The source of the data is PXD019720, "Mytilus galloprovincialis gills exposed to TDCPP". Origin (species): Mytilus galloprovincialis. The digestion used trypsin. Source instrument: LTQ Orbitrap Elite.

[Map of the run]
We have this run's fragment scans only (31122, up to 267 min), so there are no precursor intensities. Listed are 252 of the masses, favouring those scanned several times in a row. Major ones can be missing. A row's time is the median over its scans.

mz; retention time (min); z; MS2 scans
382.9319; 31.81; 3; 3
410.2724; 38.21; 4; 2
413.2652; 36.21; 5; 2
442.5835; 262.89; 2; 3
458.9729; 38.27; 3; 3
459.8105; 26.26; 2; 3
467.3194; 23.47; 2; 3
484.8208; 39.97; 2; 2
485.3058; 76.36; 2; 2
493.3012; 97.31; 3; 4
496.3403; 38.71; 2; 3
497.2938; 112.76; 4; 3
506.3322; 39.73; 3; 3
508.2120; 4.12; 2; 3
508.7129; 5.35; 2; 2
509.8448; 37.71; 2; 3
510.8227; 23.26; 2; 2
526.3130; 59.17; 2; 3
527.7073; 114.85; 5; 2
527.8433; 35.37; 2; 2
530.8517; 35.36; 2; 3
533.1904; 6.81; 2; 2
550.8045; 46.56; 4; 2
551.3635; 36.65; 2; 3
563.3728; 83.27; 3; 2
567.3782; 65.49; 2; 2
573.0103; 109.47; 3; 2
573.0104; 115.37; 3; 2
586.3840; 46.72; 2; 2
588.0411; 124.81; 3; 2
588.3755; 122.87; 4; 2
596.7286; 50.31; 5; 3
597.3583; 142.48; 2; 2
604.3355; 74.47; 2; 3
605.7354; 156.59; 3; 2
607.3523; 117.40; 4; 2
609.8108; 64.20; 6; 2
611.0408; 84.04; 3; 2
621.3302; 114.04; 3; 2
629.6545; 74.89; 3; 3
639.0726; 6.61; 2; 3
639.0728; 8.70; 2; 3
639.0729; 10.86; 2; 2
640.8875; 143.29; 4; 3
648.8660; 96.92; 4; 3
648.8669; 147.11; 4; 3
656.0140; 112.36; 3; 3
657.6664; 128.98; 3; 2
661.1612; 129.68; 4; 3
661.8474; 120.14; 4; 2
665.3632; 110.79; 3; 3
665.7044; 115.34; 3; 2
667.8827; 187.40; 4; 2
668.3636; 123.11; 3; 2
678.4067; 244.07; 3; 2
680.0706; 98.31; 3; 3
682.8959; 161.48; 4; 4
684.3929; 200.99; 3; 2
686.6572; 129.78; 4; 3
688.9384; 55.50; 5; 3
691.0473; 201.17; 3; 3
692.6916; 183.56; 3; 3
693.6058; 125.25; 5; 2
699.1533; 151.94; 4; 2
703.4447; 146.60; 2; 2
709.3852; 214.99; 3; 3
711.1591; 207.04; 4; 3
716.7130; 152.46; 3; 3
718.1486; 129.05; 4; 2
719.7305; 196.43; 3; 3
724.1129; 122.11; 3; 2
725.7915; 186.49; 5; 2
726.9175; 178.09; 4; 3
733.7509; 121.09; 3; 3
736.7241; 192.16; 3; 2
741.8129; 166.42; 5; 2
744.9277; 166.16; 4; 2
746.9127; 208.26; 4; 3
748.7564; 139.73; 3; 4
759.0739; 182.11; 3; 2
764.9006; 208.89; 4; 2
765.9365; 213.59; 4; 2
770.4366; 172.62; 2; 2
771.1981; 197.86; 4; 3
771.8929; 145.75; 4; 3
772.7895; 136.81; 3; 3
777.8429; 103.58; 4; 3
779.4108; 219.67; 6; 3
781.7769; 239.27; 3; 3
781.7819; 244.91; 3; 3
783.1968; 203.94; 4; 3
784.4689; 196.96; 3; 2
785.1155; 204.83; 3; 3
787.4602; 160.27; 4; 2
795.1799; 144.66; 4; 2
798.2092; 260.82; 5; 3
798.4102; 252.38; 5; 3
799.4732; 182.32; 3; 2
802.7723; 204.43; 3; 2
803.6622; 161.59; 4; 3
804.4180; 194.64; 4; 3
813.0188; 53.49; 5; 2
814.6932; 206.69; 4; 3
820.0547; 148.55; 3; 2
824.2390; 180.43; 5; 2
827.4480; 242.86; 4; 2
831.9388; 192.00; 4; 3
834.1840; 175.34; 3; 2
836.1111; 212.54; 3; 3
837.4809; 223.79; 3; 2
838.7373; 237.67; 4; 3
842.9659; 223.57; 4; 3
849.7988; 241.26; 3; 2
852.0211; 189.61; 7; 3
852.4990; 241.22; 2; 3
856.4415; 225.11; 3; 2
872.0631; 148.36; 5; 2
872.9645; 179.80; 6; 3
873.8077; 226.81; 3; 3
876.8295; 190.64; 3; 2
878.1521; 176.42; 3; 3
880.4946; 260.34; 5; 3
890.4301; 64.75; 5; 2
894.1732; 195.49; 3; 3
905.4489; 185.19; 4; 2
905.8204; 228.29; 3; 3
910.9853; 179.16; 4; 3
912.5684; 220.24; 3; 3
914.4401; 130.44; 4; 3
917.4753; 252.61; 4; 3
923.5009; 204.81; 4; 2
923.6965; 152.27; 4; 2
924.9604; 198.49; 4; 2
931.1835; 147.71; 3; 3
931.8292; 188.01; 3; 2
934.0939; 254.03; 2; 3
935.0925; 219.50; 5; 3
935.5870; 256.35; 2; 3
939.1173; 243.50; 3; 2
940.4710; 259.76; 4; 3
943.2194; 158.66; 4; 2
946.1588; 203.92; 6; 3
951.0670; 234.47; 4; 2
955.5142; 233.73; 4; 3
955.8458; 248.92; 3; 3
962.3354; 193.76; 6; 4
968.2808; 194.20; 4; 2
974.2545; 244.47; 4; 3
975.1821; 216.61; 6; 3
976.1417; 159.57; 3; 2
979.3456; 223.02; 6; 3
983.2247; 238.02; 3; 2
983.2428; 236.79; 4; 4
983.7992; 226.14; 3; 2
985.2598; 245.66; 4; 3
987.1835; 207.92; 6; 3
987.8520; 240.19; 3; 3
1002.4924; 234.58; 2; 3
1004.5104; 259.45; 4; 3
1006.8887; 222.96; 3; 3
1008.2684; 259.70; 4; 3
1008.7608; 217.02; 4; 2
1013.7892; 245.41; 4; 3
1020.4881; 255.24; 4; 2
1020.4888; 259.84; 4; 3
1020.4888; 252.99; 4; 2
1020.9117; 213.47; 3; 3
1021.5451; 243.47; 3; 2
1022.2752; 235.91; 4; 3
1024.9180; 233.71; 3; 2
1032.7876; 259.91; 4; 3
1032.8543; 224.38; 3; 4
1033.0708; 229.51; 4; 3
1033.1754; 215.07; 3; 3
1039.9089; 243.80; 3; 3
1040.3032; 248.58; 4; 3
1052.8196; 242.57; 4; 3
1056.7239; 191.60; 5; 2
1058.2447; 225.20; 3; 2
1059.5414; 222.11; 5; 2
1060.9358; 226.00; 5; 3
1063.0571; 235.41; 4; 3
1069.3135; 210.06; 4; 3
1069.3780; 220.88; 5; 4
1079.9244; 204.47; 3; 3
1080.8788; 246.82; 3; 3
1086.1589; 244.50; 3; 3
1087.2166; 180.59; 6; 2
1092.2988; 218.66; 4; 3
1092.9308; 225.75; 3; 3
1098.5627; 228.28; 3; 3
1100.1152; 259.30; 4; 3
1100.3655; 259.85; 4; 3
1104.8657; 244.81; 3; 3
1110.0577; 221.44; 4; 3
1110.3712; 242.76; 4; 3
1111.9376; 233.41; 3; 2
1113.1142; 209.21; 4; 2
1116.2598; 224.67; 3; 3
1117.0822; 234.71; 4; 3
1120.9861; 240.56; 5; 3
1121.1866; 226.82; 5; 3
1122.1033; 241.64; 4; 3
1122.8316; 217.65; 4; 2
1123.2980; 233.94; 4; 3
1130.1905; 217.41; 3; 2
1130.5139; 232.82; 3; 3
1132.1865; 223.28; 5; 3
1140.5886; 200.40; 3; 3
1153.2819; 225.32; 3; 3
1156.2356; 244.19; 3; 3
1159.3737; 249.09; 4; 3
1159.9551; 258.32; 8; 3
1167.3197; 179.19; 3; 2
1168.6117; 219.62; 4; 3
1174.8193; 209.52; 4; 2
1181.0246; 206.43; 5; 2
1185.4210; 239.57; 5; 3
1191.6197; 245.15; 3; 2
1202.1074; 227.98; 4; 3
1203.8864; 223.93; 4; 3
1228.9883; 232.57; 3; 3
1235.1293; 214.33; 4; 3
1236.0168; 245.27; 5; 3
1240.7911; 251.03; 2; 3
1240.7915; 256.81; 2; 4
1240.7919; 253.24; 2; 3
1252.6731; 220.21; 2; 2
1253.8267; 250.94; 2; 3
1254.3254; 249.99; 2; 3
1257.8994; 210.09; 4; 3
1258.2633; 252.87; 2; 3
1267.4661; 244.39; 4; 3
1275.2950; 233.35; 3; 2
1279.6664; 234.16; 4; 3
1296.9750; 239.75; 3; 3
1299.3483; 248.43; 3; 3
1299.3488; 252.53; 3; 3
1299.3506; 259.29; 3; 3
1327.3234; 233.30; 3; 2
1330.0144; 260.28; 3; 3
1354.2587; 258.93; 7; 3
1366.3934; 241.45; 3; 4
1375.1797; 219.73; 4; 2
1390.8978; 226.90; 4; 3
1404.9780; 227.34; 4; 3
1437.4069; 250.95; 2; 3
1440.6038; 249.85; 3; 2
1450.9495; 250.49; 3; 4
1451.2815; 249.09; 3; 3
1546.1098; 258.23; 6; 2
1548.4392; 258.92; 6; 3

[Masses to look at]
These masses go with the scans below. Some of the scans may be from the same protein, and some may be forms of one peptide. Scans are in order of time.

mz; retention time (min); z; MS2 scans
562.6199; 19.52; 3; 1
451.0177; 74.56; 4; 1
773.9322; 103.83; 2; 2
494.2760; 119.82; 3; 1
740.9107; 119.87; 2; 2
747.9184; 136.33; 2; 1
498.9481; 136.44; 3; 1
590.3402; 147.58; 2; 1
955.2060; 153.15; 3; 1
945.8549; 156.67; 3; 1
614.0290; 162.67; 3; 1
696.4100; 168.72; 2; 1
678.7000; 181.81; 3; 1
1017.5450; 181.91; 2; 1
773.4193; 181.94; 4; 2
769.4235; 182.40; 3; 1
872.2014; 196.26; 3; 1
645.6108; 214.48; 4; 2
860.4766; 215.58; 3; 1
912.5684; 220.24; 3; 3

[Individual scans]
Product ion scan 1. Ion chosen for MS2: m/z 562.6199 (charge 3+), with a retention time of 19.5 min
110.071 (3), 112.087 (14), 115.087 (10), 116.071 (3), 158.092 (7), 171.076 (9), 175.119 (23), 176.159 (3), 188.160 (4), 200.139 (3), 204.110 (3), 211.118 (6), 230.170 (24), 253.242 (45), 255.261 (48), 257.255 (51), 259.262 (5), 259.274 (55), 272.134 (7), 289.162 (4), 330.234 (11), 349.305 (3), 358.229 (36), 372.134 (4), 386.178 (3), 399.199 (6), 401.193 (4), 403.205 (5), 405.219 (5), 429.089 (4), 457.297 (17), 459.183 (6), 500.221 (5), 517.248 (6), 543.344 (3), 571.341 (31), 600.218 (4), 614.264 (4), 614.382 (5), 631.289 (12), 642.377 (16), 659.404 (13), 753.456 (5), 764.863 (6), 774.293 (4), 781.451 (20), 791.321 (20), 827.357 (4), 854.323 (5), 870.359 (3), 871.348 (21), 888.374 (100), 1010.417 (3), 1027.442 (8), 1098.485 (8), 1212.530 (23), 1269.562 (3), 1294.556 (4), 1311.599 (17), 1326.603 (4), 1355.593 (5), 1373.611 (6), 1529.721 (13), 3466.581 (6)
Peptide candidates:
#1 (tmt)-QVNARPC(cam)NNNNR - 0.99
From: RNA-binding protein Musashi (MGAL_10B036119, A0A8B6D2Y9)
Peak annotations: 888.374 is y7, 358.229 is b1, 571.341 is b3, 230.170 is whole tag, 175.119 is y1, 1212.530 is y10-NH3, 871.348 is y7-NH3, 791.321 is y6, 781.451 is b5-NH3, 1311.599 is y11-NH3, 457.297 is b2, 642.377 is b4, 112.087 is imm(R-NH3), 631.289 is y5, 330.234 is a1, 1098.485 is y9-NH3, 1027.442 is y8-NH3, 158.092 is y1-NH3, 272.134 is y2-NH3, 517.248 is y4, 500.221 is y4-NH3, 403.205 is y3, 614.382 is a4, 289.162 is y2, 774.293 is y6-NH3, 372.134 is int(PC(cam)N), 600.218 is int(PC(cam)NNN), 614.264 is y5-NH3, 543.344 is a3, 386.178 is y3-NH3

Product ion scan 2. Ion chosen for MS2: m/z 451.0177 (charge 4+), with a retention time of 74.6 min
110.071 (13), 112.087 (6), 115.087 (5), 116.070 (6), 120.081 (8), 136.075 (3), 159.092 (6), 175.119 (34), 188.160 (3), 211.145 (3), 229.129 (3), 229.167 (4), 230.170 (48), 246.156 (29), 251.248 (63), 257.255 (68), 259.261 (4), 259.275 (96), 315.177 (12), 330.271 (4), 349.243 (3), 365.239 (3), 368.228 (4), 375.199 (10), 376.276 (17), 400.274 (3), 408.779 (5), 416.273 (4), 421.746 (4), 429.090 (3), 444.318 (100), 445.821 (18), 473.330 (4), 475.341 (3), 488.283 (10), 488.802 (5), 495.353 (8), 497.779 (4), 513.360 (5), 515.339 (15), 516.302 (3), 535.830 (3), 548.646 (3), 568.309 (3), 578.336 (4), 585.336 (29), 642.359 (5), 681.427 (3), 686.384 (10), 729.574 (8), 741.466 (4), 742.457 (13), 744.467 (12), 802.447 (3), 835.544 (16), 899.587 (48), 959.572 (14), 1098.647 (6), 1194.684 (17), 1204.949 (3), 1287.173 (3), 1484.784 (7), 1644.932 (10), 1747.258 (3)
Peptide candidates:
#1 (tmt)-K(tmt)AWDRTPLEAR - 0.99
From: Multifunctional fusion protein (MGAL_10B087432, A0A8B6HF71)
Peak annotations: 230.170 is whole tag, 175.119 is y1, 246.156 is y2, 585.336 is y5, 959.572 is b4, 488.283 is y4, 375.199 is y3, 686.384 is y6, 112.087 is imm(R-NH3), 1098.647 is b5-NH3, 159.092 is imm(W), 421.746 is y7++, 229.129 is y2-NH3, 568.309 is y5-NH3

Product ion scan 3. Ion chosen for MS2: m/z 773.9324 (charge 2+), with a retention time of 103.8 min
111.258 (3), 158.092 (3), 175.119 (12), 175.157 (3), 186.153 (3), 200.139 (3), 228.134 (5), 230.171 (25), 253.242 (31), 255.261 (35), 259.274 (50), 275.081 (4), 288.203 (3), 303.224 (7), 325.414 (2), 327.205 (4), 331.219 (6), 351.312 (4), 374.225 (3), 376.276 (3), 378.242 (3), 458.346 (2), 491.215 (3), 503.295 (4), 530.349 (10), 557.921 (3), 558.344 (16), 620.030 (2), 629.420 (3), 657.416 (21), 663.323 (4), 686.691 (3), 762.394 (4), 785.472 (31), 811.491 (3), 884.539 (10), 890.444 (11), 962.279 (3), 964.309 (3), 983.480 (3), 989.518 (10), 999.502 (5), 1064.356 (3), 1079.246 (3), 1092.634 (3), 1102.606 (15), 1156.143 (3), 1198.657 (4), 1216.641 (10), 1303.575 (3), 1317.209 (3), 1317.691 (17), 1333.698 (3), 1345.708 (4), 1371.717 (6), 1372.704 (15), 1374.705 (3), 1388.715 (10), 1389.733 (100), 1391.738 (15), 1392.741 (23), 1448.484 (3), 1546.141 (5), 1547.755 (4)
Peptide candidates:
#1 (tmt)-TNLVQVC(cam)NTIR - 0.99
From: Transgelin (MGAL_10B079696, A0A8B6CXP9)
Peak annotations: 785.472 is b5, 230.171 is whole tag, 657.416 is b4, 558.344 is b3, 1102.606 is y9, 175.119 is y1, 890.444 is y7, 1216.641 is y10, 989.518 is y8, 884.539 is b6, 530.349 is a3, 303.224 is a1, 331.219 is b1, 503.295 is y4, 762.394 is y6, 663.323 is y5, 327.205 is int(NLV), 158.092 is y1-NH3, 629.420 is a4, 288.203 is y2

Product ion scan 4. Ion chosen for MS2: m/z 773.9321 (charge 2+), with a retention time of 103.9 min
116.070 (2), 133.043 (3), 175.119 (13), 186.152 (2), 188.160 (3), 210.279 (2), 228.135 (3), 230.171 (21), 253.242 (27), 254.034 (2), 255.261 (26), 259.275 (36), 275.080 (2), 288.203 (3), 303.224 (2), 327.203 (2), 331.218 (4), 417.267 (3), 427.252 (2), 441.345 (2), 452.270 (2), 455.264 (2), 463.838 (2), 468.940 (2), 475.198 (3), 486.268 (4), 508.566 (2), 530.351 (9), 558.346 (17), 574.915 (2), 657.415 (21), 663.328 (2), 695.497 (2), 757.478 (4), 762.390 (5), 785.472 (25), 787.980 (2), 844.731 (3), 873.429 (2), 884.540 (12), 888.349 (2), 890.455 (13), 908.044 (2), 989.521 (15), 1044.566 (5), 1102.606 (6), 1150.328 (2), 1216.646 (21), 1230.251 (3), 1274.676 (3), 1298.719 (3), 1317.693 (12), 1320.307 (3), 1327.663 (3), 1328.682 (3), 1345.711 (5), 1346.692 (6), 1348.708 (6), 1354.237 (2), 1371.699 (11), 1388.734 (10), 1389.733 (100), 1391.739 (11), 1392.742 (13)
Same precursor as scan 3 and at about the same time. Recurring here: scan 3's y1, y2, y5, y6, y7, y8, y9 and y10.
Peptide candidates:
#1 (tmt)-TNLVQVC(cam)NTIR - 0.99
From: Transgelin (MGAL_10B079696, A0A8B6CXP9)
Peak annotations: 785.472 is b5, 657.415 is b4, 230.171 is whole tag, 1216.646 is y10, 558.346 is b3, 989.521 is y8, 175.119 is y1, 890.455 is y7, 884.540 is b6, 530.351 is a3, 1102.606 is y9, 1044.566 is b7, 762.390 is y6, 331.218 is b1, 757.478 is a5, 486.268 is y4-NH3, 288.203 is y2, 133.043 is imm(C(cam)), 475.198 is int(VC(cam)NT), 417.267 is a2, 873.429 is y7-NH3, 303.224 is a1, 663.328 is y5, 327.203 is int(NLV), 455.264 is int(NLVQ), 427.252 is b2-H2O

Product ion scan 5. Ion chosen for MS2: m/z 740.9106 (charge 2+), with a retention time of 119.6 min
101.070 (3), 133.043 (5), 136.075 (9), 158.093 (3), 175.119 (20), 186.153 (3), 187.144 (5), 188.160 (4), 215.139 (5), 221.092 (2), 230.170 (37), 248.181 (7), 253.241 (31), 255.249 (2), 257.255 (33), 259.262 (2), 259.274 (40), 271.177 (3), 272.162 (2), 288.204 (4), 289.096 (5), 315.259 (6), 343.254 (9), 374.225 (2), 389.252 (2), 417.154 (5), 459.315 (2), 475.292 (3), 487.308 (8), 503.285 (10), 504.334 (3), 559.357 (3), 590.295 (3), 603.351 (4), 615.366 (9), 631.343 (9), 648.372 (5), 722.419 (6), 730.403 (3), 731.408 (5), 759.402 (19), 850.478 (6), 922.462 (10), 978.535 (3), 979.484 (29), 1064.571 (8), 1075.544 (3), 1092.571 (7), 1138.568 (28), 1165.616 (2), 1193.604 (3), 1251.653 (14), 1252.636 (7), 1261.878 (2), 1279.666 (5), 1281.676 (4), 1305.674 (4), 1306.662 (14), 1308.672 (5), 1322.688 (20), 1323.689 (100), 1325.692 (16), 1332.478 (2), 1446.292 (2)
Peptide candidates:
#1 (tmt)-LC(cam)QQYGLTLR - 0.99
From: Actinin alpha (MGAL_10B074205, A0A8B6H3U1)
Peak annotations: 230.170 is whole tag, 979.484 is b6, 1138.568 is y9, 175.119 is y1, 759.402 is b4, 503.285 is b2, 922.462 is b5, 631.343 is b3, 136.075 is imm(Y), 343.254 is b1, 1064.571 is a7, 1092.571 is b7, 722.419 is y6, 315.259 is a1, 850.478 is y7, 731.408 is a4, 133.043 is imm(C(cam)), 417.154 is int(C(cam)QQ), 288.204 is y2, 603.351 is a3, 158.093 is y1-NH3, 475.292 is a2, 978.535 is y8, 271.177 is y2-NH3, 559.357 is y5, 1075.544 is b7-NH3, 101.070 is imm(Q), 389.252 is y3, 272.162 is int(GLT)

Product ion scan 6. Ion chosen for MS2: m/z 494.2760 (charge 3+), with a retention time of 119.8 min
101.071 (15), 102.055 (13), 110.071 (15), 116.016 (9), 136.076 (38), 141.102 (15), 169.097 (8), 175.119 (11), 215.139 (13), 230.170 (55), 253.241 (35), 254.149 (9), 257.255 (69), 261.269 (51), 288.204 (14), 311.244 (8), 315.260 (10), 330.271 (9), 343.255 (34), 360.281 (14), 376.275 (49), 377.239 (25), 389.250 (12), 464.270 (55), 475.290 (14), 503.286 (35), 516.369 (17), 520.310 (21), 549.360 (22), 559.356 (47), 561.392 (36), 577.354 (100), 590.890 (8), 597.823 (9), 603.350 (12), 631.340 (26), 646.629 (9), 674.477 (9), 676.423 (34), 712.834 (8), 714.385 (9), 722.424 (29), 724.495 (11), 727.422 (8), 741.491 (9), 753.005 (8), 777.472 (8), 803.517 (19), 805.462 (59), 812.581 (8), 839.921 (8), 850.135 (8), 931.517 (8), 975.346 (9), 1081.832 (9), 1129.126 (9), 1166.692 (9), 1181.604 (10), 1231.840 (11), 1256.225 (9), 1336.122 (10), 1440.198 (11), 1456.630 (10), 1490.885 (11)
Same neutral mass as scan 5, in a different charge state and at about the same time. Shared peaks include that scan's b1, b2, b3, y1, y2, y3, y5 and y6.
Peptide candidates:
#1 (tmt)-LC(cam)QQYGLTLR - 0.99
From: Actinin alpha (MGAL_10B074205, A0A8B6H3U1)
Peak annotations: 230.170 is whole tag, 559.356 is y5, 136.076 is imm(Y), 503.286 is b2, 343.255 is b1, 722.424 is y6, 631.340 is b3, 101.071 is imm(Q), 288.204 is y2, 475.290 is a2, 603.350 is a3, 389.250 is y3, 175.119 is y1, 315.260 is a1

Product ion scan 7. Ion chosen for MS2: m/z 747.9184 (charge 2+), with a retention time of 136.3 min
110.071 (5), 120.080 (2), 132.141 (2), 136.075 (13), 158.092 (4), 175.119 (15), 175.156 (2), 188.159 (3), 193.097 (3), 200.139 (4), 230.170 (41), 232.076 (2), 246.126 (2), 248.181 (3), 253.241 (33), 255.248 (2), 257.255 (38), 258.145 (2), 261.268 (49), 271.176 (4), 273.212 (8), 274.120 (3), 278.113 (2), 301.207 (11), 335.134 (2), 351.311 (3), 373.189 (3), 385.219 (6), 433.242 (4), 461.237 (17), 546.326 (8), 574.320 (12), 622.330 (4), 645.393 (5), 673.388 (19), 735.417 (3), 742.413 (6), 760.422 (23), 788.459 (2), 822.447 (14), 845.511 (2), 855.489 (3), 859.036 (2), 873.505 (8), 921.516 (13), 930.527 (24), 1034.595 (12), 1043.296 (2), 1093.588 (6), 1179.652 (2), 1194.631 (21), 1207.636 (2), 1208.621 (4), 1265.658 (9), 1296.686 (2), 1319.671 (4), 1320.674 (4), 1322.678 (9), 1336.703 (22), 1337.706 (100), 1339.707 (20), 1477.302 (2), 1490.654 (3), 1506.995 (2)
Peptide candidates:
#1 (tmt)-AC(cam)LVSLGYNIR - 0.99
From: Actinin alpha (MGAL_10B074205, A0A8B6H3U1)
Peak annotations: 230.170 is whole tag, 930.527 is b7, 760.422 is b5, 1194.631 is y10, 673.388 is b4, 461.237 is b2, 175.119 is y1, 822.447 is y7, 136.075 is imm(Y), 921.516 is y8, 574.320 is b3, 1034.595 is y9, 301.207 is b1, 546.326 is a3, 873.505 is b6, 273.212 is a1, 1093.588 is b8, 742.413 is b5-H2O, 385.219 is y3-NH3, 645.393 is a4, 433.242 is a2, 271.176 is y2-NH3, 622.330 is y5, 158.092 is y1-NH3, 735.417 is y6, 373.189 is int(C(cam)LV), 855.489 is b6-H2O, 845.511 is a6, 335.134 is int(GYN), 258.145 is int(SLG), 1207.636 is b9

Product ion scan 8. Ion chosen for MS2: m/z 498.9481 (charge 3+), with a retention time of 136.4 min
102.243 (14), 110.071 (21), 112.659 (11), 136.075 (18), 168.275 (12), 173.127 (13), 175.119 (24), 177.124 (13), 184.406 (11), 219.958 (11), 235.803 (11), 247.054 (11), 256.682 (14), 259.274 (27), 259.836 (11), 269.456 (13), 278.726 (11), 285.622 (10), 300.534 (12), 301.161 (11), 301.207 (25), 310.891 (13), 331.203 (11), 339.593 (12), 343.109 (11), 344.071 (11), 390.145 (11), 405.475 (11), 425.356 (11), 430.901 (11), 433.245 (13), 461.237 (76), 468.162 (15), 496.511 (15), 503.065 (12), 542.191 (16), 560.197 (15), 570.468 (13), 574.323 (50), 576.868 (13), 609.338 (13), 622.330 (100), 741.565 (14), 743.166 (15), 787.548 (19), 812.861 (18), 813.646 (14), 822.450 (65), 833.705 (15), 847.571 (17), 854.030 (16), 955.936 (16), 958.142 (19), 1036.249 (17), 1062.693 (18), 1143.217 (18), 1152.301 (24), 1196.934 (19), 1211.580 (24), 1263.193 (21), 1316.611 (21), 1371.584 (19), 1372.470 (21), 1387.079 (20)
Same neutral mass as scan 7, in a different charge state and at about the same time. Recurring here: that scan's b1, b2, b3, y1, y5 and y7.
Peptide candidates:
#1 (tmt)-AC(cam)LVSLGYNIR - 0.99
From: Actinin alpha (MGAL_10B074205, A0A8B6H3U1)
Peak annotations: 622.330 is y5, 461.237 is b2, 822.450 is y7, 574.323 is b3, 301.207 is b1, 175.119 is y1, 136.075 is imm(Y), 433.245 is a2

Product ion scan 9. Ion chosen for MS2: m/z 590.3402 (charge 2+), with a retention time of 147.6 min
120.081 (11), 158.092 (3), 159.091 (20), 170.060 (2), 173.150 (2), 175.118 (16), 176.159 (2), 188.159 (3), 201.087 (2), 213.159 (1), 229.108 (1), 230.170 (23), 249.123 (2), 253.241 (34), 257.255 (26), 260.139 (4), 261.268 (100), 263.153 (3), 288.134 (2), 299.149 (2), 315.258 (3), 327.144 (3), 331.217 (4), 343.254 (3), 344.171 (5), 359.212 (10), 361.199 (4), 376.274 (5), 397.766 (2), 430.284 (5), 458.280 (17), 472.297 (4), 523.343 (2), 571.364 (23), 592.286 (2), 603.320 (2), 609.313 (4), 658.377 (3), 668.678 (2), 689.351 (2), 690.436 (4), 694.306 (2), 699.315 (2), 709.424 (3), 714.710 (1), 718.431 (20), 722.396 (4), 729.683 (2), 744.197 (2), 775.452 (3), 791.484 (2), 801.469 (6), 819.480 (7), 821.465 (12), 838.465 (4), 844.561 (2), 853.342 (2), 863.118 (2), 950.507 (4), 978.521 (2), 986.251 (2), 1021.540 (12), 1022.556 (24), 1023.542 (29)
Peptide candidates:
#1 (tmt)-EVLFTWR - 0.99
From: Death domain-containing protein (MGAL_10B076940, A0A8B6BLF6)
Peak annotations: 571.364 is b3, 230.170 is whole tag, 718.431 is b4, 159.091 is imm(W), 458.280 is b2, 175.118 is y1, 821.465 is y6, 120.081 is imm(F), 359.212 is b1, 819.480 is b5, 801.469 is b5-H2O, 344.171 is y2-NH3, 430.284 is a2, 690.436 is a4, 609.313 is y4, 722.396 is y5, 361.199 is y2, 331.217 is a1, 158.092 is y1-NH3, 592.286 is y4-NH3, 791.484 is a5

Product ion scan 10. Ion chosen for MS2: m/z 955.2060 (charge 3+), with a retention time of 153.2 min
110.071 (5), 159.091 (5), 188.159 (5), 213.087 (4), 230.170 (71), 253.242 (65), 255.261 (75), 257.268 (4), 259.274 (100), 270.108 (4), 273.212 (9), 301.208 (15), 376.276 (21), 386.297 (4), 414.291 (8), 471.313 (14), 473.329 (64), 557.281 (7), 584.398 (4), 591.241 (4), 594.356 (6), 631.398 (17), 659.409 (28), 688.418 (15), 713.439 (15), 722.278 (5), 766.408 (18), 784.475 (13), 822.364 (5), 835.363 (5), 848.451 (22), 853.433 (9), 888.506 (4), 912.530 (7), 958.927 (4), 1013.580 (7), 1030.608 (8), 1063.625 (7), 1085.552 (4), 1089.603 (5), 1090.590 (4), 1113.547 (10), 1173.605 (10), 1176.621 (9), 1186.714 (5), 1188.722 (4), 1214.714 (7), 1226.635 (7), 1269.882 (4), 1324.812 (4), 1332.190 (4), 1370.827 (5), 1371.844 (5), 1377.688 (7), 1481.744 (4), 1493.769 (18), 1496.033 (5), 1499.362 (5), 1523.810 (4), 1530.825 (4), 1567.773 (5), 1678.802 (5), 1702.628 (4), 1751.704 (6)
Peptide candidates:
#1 (tmt)-ALGIEAQTK(tmt)PGYSGEMIWPK(tmt) - 0.99
From: Transgelin (MGAL_10B079696, A0A8B6CXP9)
Peak annotations: 230.170 is whole tag, 473.329 is y2, 659.409 is y3, 376.276 is y1, 1493.769 is y11, 713.439 is b5, 301.208 is b1, 471.313 is b3, 784.475 is b6, 1176.621 is y8, 273.212 is a1, 414.291 is b2, 912.530 is b7, 1013.580 is b8, 159.091 is imm(W), 1089.603 is y7, 1370.827 is b9, 584.398 is b4, 591.241 is int(PGYSGE), 386.297 is a2

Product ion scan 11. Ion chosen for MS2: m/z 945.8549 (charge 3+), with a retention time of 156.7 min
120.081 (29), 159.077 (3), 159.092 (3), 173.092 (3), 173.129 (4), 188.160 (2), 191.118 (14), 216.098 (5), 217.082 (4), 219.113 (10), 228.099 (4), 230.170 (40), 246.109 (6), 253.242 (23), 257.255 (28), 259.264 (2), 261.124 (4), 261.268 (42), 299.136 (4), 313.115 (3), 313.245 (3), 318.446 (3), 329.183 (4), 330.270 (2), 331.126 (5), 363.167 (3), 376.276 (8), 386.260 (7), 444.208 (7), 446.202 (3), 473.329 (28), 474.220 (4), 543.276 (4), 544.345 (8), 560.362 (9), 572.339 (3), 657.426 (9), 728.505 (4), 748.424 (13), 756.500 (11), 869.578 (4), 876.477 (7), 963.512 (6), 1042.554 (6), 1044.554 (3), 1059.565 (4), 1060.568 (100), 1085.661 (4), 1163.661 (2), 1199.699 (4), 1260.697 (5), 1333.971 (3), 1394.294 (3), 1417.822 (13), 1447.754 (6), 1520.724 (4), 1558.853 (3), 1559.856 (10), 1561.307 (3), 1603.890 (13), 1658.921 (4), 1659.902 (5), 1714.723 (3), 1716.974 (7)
Peptide candidates:
#1 FATGSIDTNIVIWK(tmt)PSQGMSPK(tmt) - 0.99
From: Actin-interacting protein 1 (MGAL_10B076930, A0A8B6HDB4)
Peak annotations: 1060.568 is y8, 230.170 is whole tag, 120.081 is imm(F), 473.329 is y2, 191.118 is a2, 748.424 is y5, 1603.890 is y10, 1417.822 is y9, 756.500 is int(VIWK(tmt)), 219.113 is b2, 560.362 is y3, 657.426 is int(IWK(tmt)), 544.345 is int(WK(tmt)), 376.276 is y1, 1716.974 is y11, 444.208 is int(IDTN), 876.477 is y6, 1042.554 is y8-H2O, 246.109 is int(TGS), 963.512 is y7, 216.098 is int(TN), 331.126 is int(DTN), 329.183 is int(TNI), 228.099 is int(TGS-H2O), 217.082 is int(DT), 173.092 is int(AT), 446.202 is b5-H2O, 159.092 is imm(W), 313.115 is int(DTN-H2O), 1044.554 is b17++, 159.077 is int(TG)

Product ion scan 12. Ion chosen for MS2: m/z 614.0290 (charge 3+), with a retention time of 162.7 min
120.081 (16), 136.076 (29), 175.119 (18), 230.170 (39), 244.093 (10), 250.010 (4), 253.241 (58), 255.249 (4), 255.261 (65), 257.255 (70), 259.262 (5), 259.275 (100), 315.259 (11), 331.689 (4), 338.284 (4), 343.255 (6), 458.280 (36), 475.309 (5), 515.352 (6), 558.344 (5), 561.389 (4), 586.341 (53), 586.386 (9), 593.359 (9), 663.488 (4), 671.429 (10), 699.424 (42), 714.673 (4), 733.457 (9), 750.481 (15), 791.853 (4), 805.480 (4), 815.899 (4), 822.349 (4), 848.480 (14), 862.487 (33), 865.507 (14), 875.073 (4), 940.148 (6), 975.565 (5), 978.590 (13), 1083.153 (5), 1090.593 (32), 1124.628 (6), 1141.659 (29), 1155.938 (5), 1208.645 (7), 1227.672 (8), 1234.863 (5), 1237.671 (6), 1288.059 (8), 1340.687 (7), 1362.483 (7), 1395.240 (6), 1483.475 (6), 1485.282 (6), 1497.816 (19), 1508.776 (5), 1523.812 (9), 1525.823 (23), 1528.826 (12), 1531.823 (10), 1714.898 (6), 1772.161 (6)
Peptide candidates:
#1 (tmt)-IDQLYLDFAK(tmt)R - 0.99
From: Actinin alpha (MGAL_10B074205, A0A8B6H3U1)
Peak annotations: 586.341 is b3, 699.424 is b4, 230.170 is whole tag, 458.280 is b2, 862.487 is b5, 1090.593 is b7, 136.076 is imm(Y), 1141.659 is y7, 1497.816 is y10, 175.119 is y1, 120.081 is imm(F), 750.481 is y4, 865.507 is y5, 848.480 is y5-NH3, 978.590 is y6, 315.259 is a1, 671.429 is a4, 244.093 is int(DQ), 733.457 is y4-NH3, 586.386 is y3-NH3, 343.255 is b1, 1124.628 is y7-NH3, 515.352 is y2-NH3, 1237.671 is b8, 975.565 is b6, 558.344 is a3

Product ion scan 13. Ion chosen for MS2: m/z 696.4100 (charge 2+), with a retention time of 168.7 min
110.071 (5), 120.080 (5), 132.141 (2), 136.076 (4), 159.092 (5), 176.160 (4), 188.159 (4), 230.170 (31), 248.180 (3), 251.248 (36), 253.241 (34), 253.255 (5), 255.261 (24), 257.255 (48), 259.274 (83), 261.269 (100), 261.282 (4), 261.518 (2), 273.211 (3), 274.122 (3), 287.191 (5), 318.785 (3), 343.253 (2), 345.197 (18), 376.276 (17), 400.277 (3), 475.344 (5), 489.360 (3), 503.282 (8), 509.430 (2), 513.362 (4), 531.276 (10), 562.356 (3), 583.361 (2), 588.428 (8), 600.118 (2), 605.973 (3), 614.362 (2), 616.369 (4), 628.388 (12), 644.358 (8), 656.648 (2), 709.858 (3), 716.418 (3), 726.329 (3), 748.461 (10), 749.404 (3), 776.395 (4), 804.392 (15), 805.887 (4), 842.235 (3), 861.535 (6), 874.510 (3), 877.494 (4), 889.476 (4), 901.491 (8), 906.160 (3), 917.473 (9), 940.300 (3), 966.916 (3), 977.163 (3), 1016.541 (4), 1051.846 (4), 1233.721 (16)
Peptide candidates:
#1 (tmt)-DWLC(cam)LVK(tmt) - 0.99
From: lysozyme (I6QSK6)
Peak annotations: 230.170 is whole tag, 345.197 is b1, 376.276 is y1, 804.392 is b4, 531.276 is b2, 748.461 is y4, 917.473 is b5, 503.282 is a2, 644.358 is b3, 588.428 is y3, 861.535 is y5, 475.344 is y2, 159.092 is imm(W), 889.476 is a5, 776.395 is a4, 1016.541 is b6, 616.369 is a3

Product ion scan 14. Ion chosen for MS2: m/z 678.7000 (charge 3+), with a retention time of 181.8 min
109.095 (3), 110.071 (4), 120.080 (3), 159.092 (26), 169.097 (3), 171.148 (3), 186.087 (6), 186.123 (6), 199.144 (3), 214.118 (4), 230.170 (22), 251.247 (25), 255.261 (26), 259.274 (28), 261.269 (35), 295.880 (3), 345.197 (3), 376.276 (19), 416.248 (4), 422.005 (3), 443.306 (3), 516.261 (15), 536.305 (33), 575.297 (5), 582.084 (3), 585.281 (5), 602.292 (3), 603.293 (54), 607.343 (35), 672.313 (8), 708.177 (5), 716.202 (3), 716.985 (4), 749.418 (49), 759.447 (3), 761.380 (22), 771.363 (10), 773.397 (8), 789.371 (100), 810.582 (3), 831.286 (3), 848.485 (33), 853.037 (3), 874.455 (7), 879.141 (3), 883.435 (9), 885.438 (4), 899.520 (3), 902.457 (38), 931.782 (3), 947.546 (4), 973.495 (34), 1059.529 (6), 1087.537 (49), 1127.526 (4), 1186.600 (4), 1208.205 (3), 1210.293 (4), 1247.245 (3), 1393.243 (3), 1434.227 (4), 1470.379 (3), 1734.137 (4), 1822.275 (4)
Peptide candidates:
#1 (tmt)-DGNSWIANVVAAAC(cam)K(tmt) - 0.99
From: Uncharacterized protein (MGAL_10B001637, A0A8B6CB58)
Peak annotations: 789.371 is b5, 603.293 is b4, 749.418 is y5, 1087.537 is b8, 902.457 is b6, 607.343 is y3, 973.495 is b7, 536.305 is y2, 848.485 is y6, 159.092 is imm(W), 761.380 is a5, 230.170 is whole tag, 376.276 is y1, 516.261 is b3, 771.363 is b5-H2O, 186.087 is int(AN), 186.123 is int(NV-CO), 575.297 is a4, 585.281 is b4-H2O, 885.438 is b6-NH3, 947.546 is y7, 1186.600 is b9, 214.118 is int(NV), 199.144 is int(VV), 345.197 is b1, 171.148 is int(VV-CO)

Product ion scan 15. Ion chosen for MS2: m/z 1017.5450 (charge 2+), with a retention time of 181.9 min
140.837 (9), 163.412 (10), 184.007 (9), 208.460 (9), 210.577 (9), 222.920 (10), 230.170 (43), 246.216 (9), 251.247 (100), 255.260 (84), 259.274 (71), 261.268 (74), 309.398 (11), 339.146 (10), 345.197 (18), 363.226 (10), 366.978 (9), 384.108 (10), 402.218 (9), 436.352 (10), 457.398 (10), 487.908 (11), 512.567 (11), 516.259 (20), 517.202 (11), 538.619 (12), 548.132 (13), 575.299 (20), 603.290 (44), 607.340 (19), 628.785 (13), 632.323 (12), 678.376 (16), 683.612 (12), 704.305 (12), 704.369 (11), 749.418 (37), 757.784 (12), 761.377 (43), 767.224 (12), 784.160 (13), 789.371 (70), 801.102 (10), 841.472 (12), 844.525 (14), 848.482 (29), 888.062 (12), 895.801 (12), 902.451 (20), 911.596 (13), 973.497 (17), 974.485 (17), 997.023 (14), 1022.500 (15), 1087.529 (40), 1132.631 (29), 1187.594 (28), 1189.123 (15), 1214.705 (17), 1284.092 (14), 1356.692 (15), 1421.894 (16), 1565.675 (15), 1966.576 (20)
The same neutral mass as scan 14, at another charge and at about the same time. The peaks in common include that scan's b4, b5, b6, b7, b8, y3, y5 and y6.
Peptide candidates:
#1 (tmt)-DGNSWIANVVAAAC(cam)K(tmt) - 0.99
From: Uncharacterized protein (MGAL_10B001637, A0A8B6CB58)
Peak annotations: 789.371 is b5, 603.290 is b4, 761.377 is a5, 230.170 is whole tag, 1087.529 is b8, 749.418 is y5, 848.482 is y6, 1132.631 is y9, 902.451 is b6, 575.299 is a4, 516.259 is b3, 607.340 is y3, 345.197 is b1, 973.497 is b7, 678.376 is y4, 1356.692 is b11, 402.218 is b2

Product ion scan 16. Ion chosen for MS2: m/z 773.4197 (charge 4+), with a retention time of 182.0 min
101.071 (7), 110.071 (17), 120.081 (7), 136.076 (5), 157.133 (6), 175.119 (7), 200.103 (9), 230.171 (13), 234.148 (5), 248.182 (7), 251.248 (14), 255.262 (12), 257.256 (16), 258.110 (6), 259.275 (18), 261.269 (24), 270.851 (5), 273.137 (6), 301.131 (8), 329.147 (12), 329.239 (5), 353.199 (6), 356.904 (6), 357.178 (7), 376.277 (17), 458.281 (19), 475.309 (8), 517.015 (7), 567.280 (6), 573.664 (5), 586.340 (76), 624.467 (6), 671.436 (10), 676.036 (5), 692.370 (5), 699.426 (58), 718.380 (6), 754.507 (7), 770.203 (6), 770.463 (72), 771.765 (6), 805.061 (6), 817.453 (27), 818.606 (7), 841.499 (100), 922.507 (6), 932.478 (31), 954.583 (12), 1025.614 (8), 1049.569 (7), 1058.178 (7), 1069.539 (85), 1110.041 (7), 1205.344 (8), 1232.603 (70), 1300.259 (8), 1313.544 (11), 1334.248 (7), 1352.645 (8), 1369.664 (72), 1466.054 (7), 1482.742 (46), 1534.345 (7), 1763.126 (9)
Peptide candidates:
#1 (tmt)-VEQIAAIAQELNVLHYHDVQTVNTR - 0.99
From: Actinin alpha (MGAL_10B074205, A0A8B6H3U1)
Peak annotations: 841.499 is b6, 1069.539 is y9, 586.340 is b3, 770.463 is b5, 1369.664 is y11, 1232.603 is y10, 699.426 is b4, 1482.742 is y12, 932.478 is y8, 817.453 is y7, 458.281 is b2, 110.071 is imm(H), 230.171 is whole tag, 954.583 is b7, 329.147 is int(AQE), 200.103 is int(AQ), 1025.614 is b8, 1352.645 is y11-NH3, 301.131 is int(HY), 357.178 is int(ELN), 175.119 is y1, 101.071 is imm(Q), 273.137 is int(HY-CO), 718.380 is y6, 258.110 is int(EQ), 329.239 is b1, 136.076 is imm(Y)

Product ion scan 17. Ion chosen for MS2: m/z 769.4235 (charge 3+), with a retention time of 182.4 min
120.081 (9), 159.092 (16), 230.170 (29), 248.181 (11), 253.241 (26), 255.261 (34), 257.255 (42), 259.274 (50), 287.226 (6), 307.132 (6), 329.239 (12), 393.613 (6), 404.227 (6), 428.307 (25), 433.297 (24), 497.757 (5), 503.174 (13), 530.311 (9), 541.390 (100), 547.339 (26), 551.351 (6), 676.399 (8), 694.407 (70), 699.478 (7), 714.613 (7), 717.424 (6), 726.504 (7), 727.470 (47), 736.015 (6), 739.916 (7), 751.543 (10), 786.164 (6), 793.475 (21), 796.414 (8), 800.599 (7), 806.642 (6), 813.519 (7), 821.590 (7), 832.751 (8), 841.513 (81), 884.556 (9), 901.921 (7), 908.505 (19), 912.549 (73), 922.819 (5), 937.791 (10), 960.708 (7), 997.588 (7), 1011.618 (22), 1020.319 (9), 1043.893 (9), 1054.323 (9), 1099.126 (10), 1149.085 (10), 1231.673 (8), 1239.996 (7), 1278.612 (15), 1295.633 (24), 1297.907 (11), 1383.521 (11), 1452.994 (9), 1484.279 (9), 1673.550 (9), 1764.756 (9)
Peptide candidates:
#1 (tmt)-VVLWNAVSGENDVFNGK(tmt) - 0.99
From: Actin-interacting protein 1 (MGAL_10B076930, A0A8B6HDB4)
Peak annotations: 541.390 is b3, 841.513 is b5, 912.549 is b6, 694.407 is y4, 727.470 is b4, 230.170 is whole tag, 547.339 is y3, 428.307 is b2, 1295.633 is y10, 433.297 is y2, 1011.618 is b7, 793.475 is y5, 908.505 is y6, 159.092 is imm(W), 1278.612 is y10-NH3, 329.239 is b1, 530.311 is y3-NH3, 120.081 is imm(F), 884.556 is a6, 676.399 is y4-H2O, 699.478 is a4, 813.519 is a5

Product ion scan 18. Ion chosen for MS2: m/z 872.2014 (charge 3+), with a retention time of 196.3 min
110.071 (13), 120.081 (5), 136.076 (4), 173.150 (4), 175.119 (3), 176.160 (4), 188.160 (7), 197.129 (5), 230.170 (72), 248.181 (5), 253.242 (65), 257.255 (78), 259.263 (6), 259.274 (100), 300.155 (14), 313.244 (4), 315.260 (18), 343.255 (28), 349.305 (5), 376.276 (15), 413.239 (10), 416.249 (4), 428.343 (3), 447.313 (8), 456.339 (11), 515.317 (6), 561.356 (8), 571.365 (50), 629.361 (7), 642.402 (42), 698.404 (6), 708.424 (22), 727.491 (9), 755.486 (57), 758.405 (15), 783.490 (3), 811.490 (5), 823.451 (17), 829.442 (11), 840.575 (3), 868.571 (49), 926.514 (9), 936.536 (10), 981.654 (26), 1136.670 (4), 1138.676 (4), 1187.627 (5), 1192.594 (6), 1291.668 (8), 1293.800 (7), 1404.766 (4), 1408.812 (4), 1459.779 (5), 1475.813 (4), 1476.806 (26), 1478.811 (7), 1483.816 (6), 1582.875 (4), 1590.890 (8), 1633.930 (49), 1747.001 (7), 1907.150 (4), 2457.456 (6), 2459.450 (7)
Peptide candidates:
#1 (tmt)-LIDALLLPQDK(tmt)IDFNAK(tmt) - 0.99
From: Transgelin (MGAL_10B079696, A0A8B6CXP9)
Peak annotations: 230.170 is whole tag, 755.486 is b5, 571.365 is b3, 1633.930 is y10, 868.571 is b6, 642.402 is b4, 343.255 is b1, 981.654 is b7, 708.424 is y4, 315.260 is a1, 823.451 is y5, 376.276 is y1, 300.155 is int(IDA), 456.339 is b2, 413.239 is int(IDAL), 936.536 is y6, 926.514 is int(PQDK(tmt)ID), 727.491 is a5, 561.356 is y3, 447.313 is y2, 1293.800 is y7, 1747.001 is y11, 698.404 is int(PQDK(tmt)), 811.490 is int(PQDK(tmt)I), 120.081 is imm(F), 1136.670 is y16++, 1408.812 is y8, 1907.150 is b13, 840.575 is a6, 428.343 is a2

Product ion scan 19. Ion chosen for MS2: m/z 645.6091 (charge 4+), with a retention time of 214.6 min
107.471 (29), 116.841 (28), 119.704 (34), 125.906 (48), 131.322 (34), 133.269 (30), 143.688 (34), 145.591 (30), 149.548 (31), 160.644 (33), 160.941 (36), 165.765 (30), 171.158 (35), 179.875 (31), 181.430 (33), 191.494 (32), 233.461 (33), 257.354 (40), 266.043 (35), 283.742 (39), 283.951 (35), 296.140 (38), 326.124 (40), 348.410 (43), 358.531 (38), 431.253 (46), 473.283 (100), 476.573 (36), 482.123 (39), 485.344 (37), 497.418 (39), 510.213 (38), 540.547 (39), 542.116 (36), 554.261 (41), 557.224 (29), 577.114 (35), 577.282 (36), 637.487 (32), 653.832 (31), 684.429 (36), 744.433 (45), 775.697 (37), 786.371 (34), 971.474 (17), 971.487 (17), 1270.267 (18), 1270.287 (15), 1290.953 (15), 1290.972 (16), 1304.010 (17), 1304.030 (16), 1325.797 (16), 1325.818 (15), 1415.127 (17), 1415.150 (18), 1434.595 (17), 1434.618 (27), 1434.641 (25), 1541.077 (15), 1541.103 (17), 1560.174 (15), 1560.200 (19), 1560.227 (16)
Peptide candidates:
#1 (tmt)-ANIVGPWIENQLDGVASIGVAAR - 0.60
From: Actinin alpha (MGAL_10B074205, A0A8B6H3U1), if the peptide is right
Peak annotations: 473.283 is y5, 744.433 is y8, 684.429 is b5

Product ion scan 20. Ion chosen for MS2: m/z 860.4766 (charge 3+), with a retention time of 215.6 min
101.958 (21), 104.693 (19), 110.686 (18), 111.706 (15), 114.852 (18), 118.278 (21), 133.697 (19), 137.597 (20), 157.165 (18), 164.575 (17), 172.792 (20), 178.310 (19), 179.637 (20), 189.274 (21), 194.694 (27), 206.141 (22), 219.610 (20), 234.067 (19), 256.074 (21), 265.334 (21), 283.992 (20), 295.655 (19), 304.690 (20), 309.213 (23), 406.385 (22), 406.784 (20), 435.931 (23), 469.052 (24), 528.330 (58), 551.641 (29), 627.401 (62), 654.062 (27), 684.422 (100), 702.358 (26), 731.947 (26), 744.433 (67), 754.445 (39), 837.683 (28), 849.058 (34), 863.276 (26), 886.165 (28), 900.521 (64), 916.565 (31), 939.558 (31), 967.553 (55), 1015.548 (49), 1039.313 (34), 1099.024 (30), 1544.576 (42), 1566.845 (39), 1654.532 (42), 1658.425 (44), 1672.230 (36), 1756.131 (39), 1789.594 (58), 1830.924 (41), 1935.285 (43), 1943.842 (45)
Peptide candidates:
#1 (tmt)-ANIVGPWIENQLDGVASIGVAAR - 0.90
From: Actinin alpha (MGAL_10B074205, A0A8B6H3U1)
Peak annotations: 684.422 is b5, 744.433 is y8, 900.521 is y10, 627.401 is b4, 528.330 is b3, 967.553 is b7, 1015.548 is y11, 939.558 is a7

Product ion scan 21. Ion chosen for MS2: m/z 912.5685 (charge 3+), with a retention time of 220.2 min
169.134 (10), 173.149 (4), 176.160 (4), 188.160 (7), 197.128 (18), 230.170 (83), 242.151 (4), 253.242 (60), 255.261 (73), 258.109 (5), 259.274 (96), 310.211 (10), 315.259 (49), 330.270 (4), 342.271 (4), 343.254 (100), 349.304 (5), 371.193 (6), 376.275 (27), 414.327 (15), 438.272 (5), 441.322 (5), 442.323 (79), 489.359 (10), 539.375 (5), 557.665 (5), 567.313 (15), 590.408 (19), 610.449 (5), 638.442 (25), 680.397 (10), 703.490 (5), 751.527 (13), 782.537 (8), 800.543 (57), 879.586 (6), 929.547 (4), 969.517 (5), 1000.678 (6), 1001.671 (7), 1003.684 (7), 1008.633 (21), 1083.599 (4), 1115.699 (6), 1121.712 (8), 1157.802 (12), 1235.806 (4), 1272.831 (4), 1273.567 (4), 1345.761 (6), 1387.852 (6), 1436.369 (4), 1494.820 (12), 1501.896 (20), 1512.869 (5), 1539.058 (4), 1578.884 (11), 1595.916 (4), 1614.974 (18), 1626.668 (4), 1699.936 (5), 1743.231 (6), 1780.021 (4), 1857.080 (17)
Peptide candidates:
#1 (tmt)-LVPVLQELLNDDK(tmt)PLTIK(tmt) - 0.99
From: S-phase kinase-associated protein 1 (MGAL_10B079707, A0A8B6GBX1)
Peak annotations: 343.254 is b1, 230.170 is whole tag, 442.323 is b2, 800.543 is y5, 315.259 is a1, 376.275 is y1, 638.442 is b4, 1008.633 is b7, 1501.896 is y9, 590.408 is y3, 1614.974 is y10, 197.128 is int(VP), 414.327 is a2, 567.313 is int(PVLQE), 751.527 is b5, 1157.802 is y6, 1578.884 is b12, 169.134 is int(VP-CO), 489.359 is y2, 680.397 is int(PVLQEL), 310.211 is int(PVL), 1121.712 is b8, 782.537 is y5-H2O, 371.193 is int(LQE), 1387.852 is y8, 879.586 is b6, 610.449 is a4, 438.272 is int(PVLQ), 539.375 is b3, 258.109 is int(QE), 703.490 is y4, 242.151 is int(LQ), 1272.831 is y7

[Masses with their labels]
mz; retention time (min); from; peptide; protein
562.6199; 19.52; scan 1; (tmt)-QVNARPC(cam)NNNNR; RNA-binding protein Musashi (A0A8B6D2Y9)
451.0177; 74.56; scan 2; (tmt)-K(tmt)AWDRTPLEAR; Multifunctional fusion protein (A0A8B6HF71)
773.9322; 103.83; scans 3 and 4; (tmt)-TNLVQVC(cam)NTIR; Transgelin (A0A8B6CXP9)
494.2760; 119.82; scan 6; (tmt)-LC(cam)QQYGLTLR; Actinin alpha (A0A8B6H3U1)
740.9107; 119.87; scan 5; (tmt)-LC(cam)QQYGLTLR; Actinin alpha (A0A8B6H3U1)
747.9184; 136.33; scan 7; (tmt)-AC(cam)LVSLGYNIR; Actinin alpha (A0A8B6H3U1)
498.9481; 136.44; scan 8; (tmt)-AC(cam)LVSLGYNIR; Actinin alpha (A0A8B6H3U1)
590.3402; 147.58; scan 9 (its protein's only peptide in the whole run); (tmt)-EVLFTWR; Death domain-containing protein (A0A8B6BLF6) (rests on one peptide)
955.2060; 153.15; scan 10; (tmt)-ALGIEAQTK(tmt)PGYSGEMIWPK(tmt); Transgelin (A0A8B6CXP9)
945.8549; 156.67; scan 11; FATGSIDTNIVIWK(tmt)PSQGMSPK(tmt); Actin-interacting protein 1 (A0A8B6HDB4)
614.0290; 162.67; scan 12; (tmt)-IDQLYLDFAK(tmt)R; Actinin alpha (A0A8B6H3U1)
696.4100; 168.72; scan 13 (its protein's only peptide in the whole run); (tmt)-DWLC(cam)LVK(tmt); lysozyme (I6QSK6) (rests on one peptide)
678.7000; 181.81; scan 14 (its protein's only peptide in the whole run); (tmt)-DGNSWIANVVAAAC(cam)K(tmt); Uncharacterized protein (A0A8B6CB58) (rests on one peptide)
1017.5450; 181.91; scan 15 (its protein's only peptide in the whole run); (tmt)-DGNSWIANVVAAAC(cam)K(tmt); Uncharacterized protein (A0A8B6CB58) (rests on one peptide)
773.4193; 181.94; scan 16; (tmt)-VEQIAAIAQELNVLHYHDVQTVNTR; Actinin alpha (A0A8B6H3U1)
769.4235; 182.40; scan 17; (tmt)-VVLWNAVSGENDVFNGK(tmt); Actin-interacting protein 1 (A0A8B6HDB4)
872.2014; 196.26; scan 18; (tmt)-LIDALLLPQDK(tmt)IDFNAK(tmt); Transgelin (A0A8B6CXP9)
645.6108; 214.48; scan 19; (tmt)-ANIVGPWIENQLDGVASIGVAAR (uncertain); Actinin alpha (A0A8B6H3U1), if the peptide is right
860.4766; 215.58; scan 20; (tmt)-ANIVGPWIENQLDGVASIGVAAR; Actinin alpha (A0A8B6H3U1)
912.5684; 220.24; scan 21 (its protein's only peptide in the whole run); (tmt)-LVPVLQELLNDDK(tmt)PLTIK(tmt); S-phase kinase-associated protein 1 (A0A8B6GBX1) (rests on one peptide)

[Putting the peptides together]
- Scans 3, 4, 10 and 18: 3 peptides of Transgelin (MGAL_10B079696, A0A8B6CXP9). These scans cover residues 71-87 and 133-163 of its 209 residues.
- Scans 5, 6, 7, 8, 12, 16 and 20: 5 peptides of Actinin alpha (MGAL_10B074205, A0A8B6H3U1). These scans cover residues 261-285, 317-327, 388-397, 448-470 and 582-592 of its 701 residues. Scan 19 may belong here too.
- Scans 11 and 17: 2 peptides of Actin-interacting protein 1 (MGAL_10B076930, A0A8B6HDB4). These scans cover residues 344-360 and 541-562 of its 599 residues.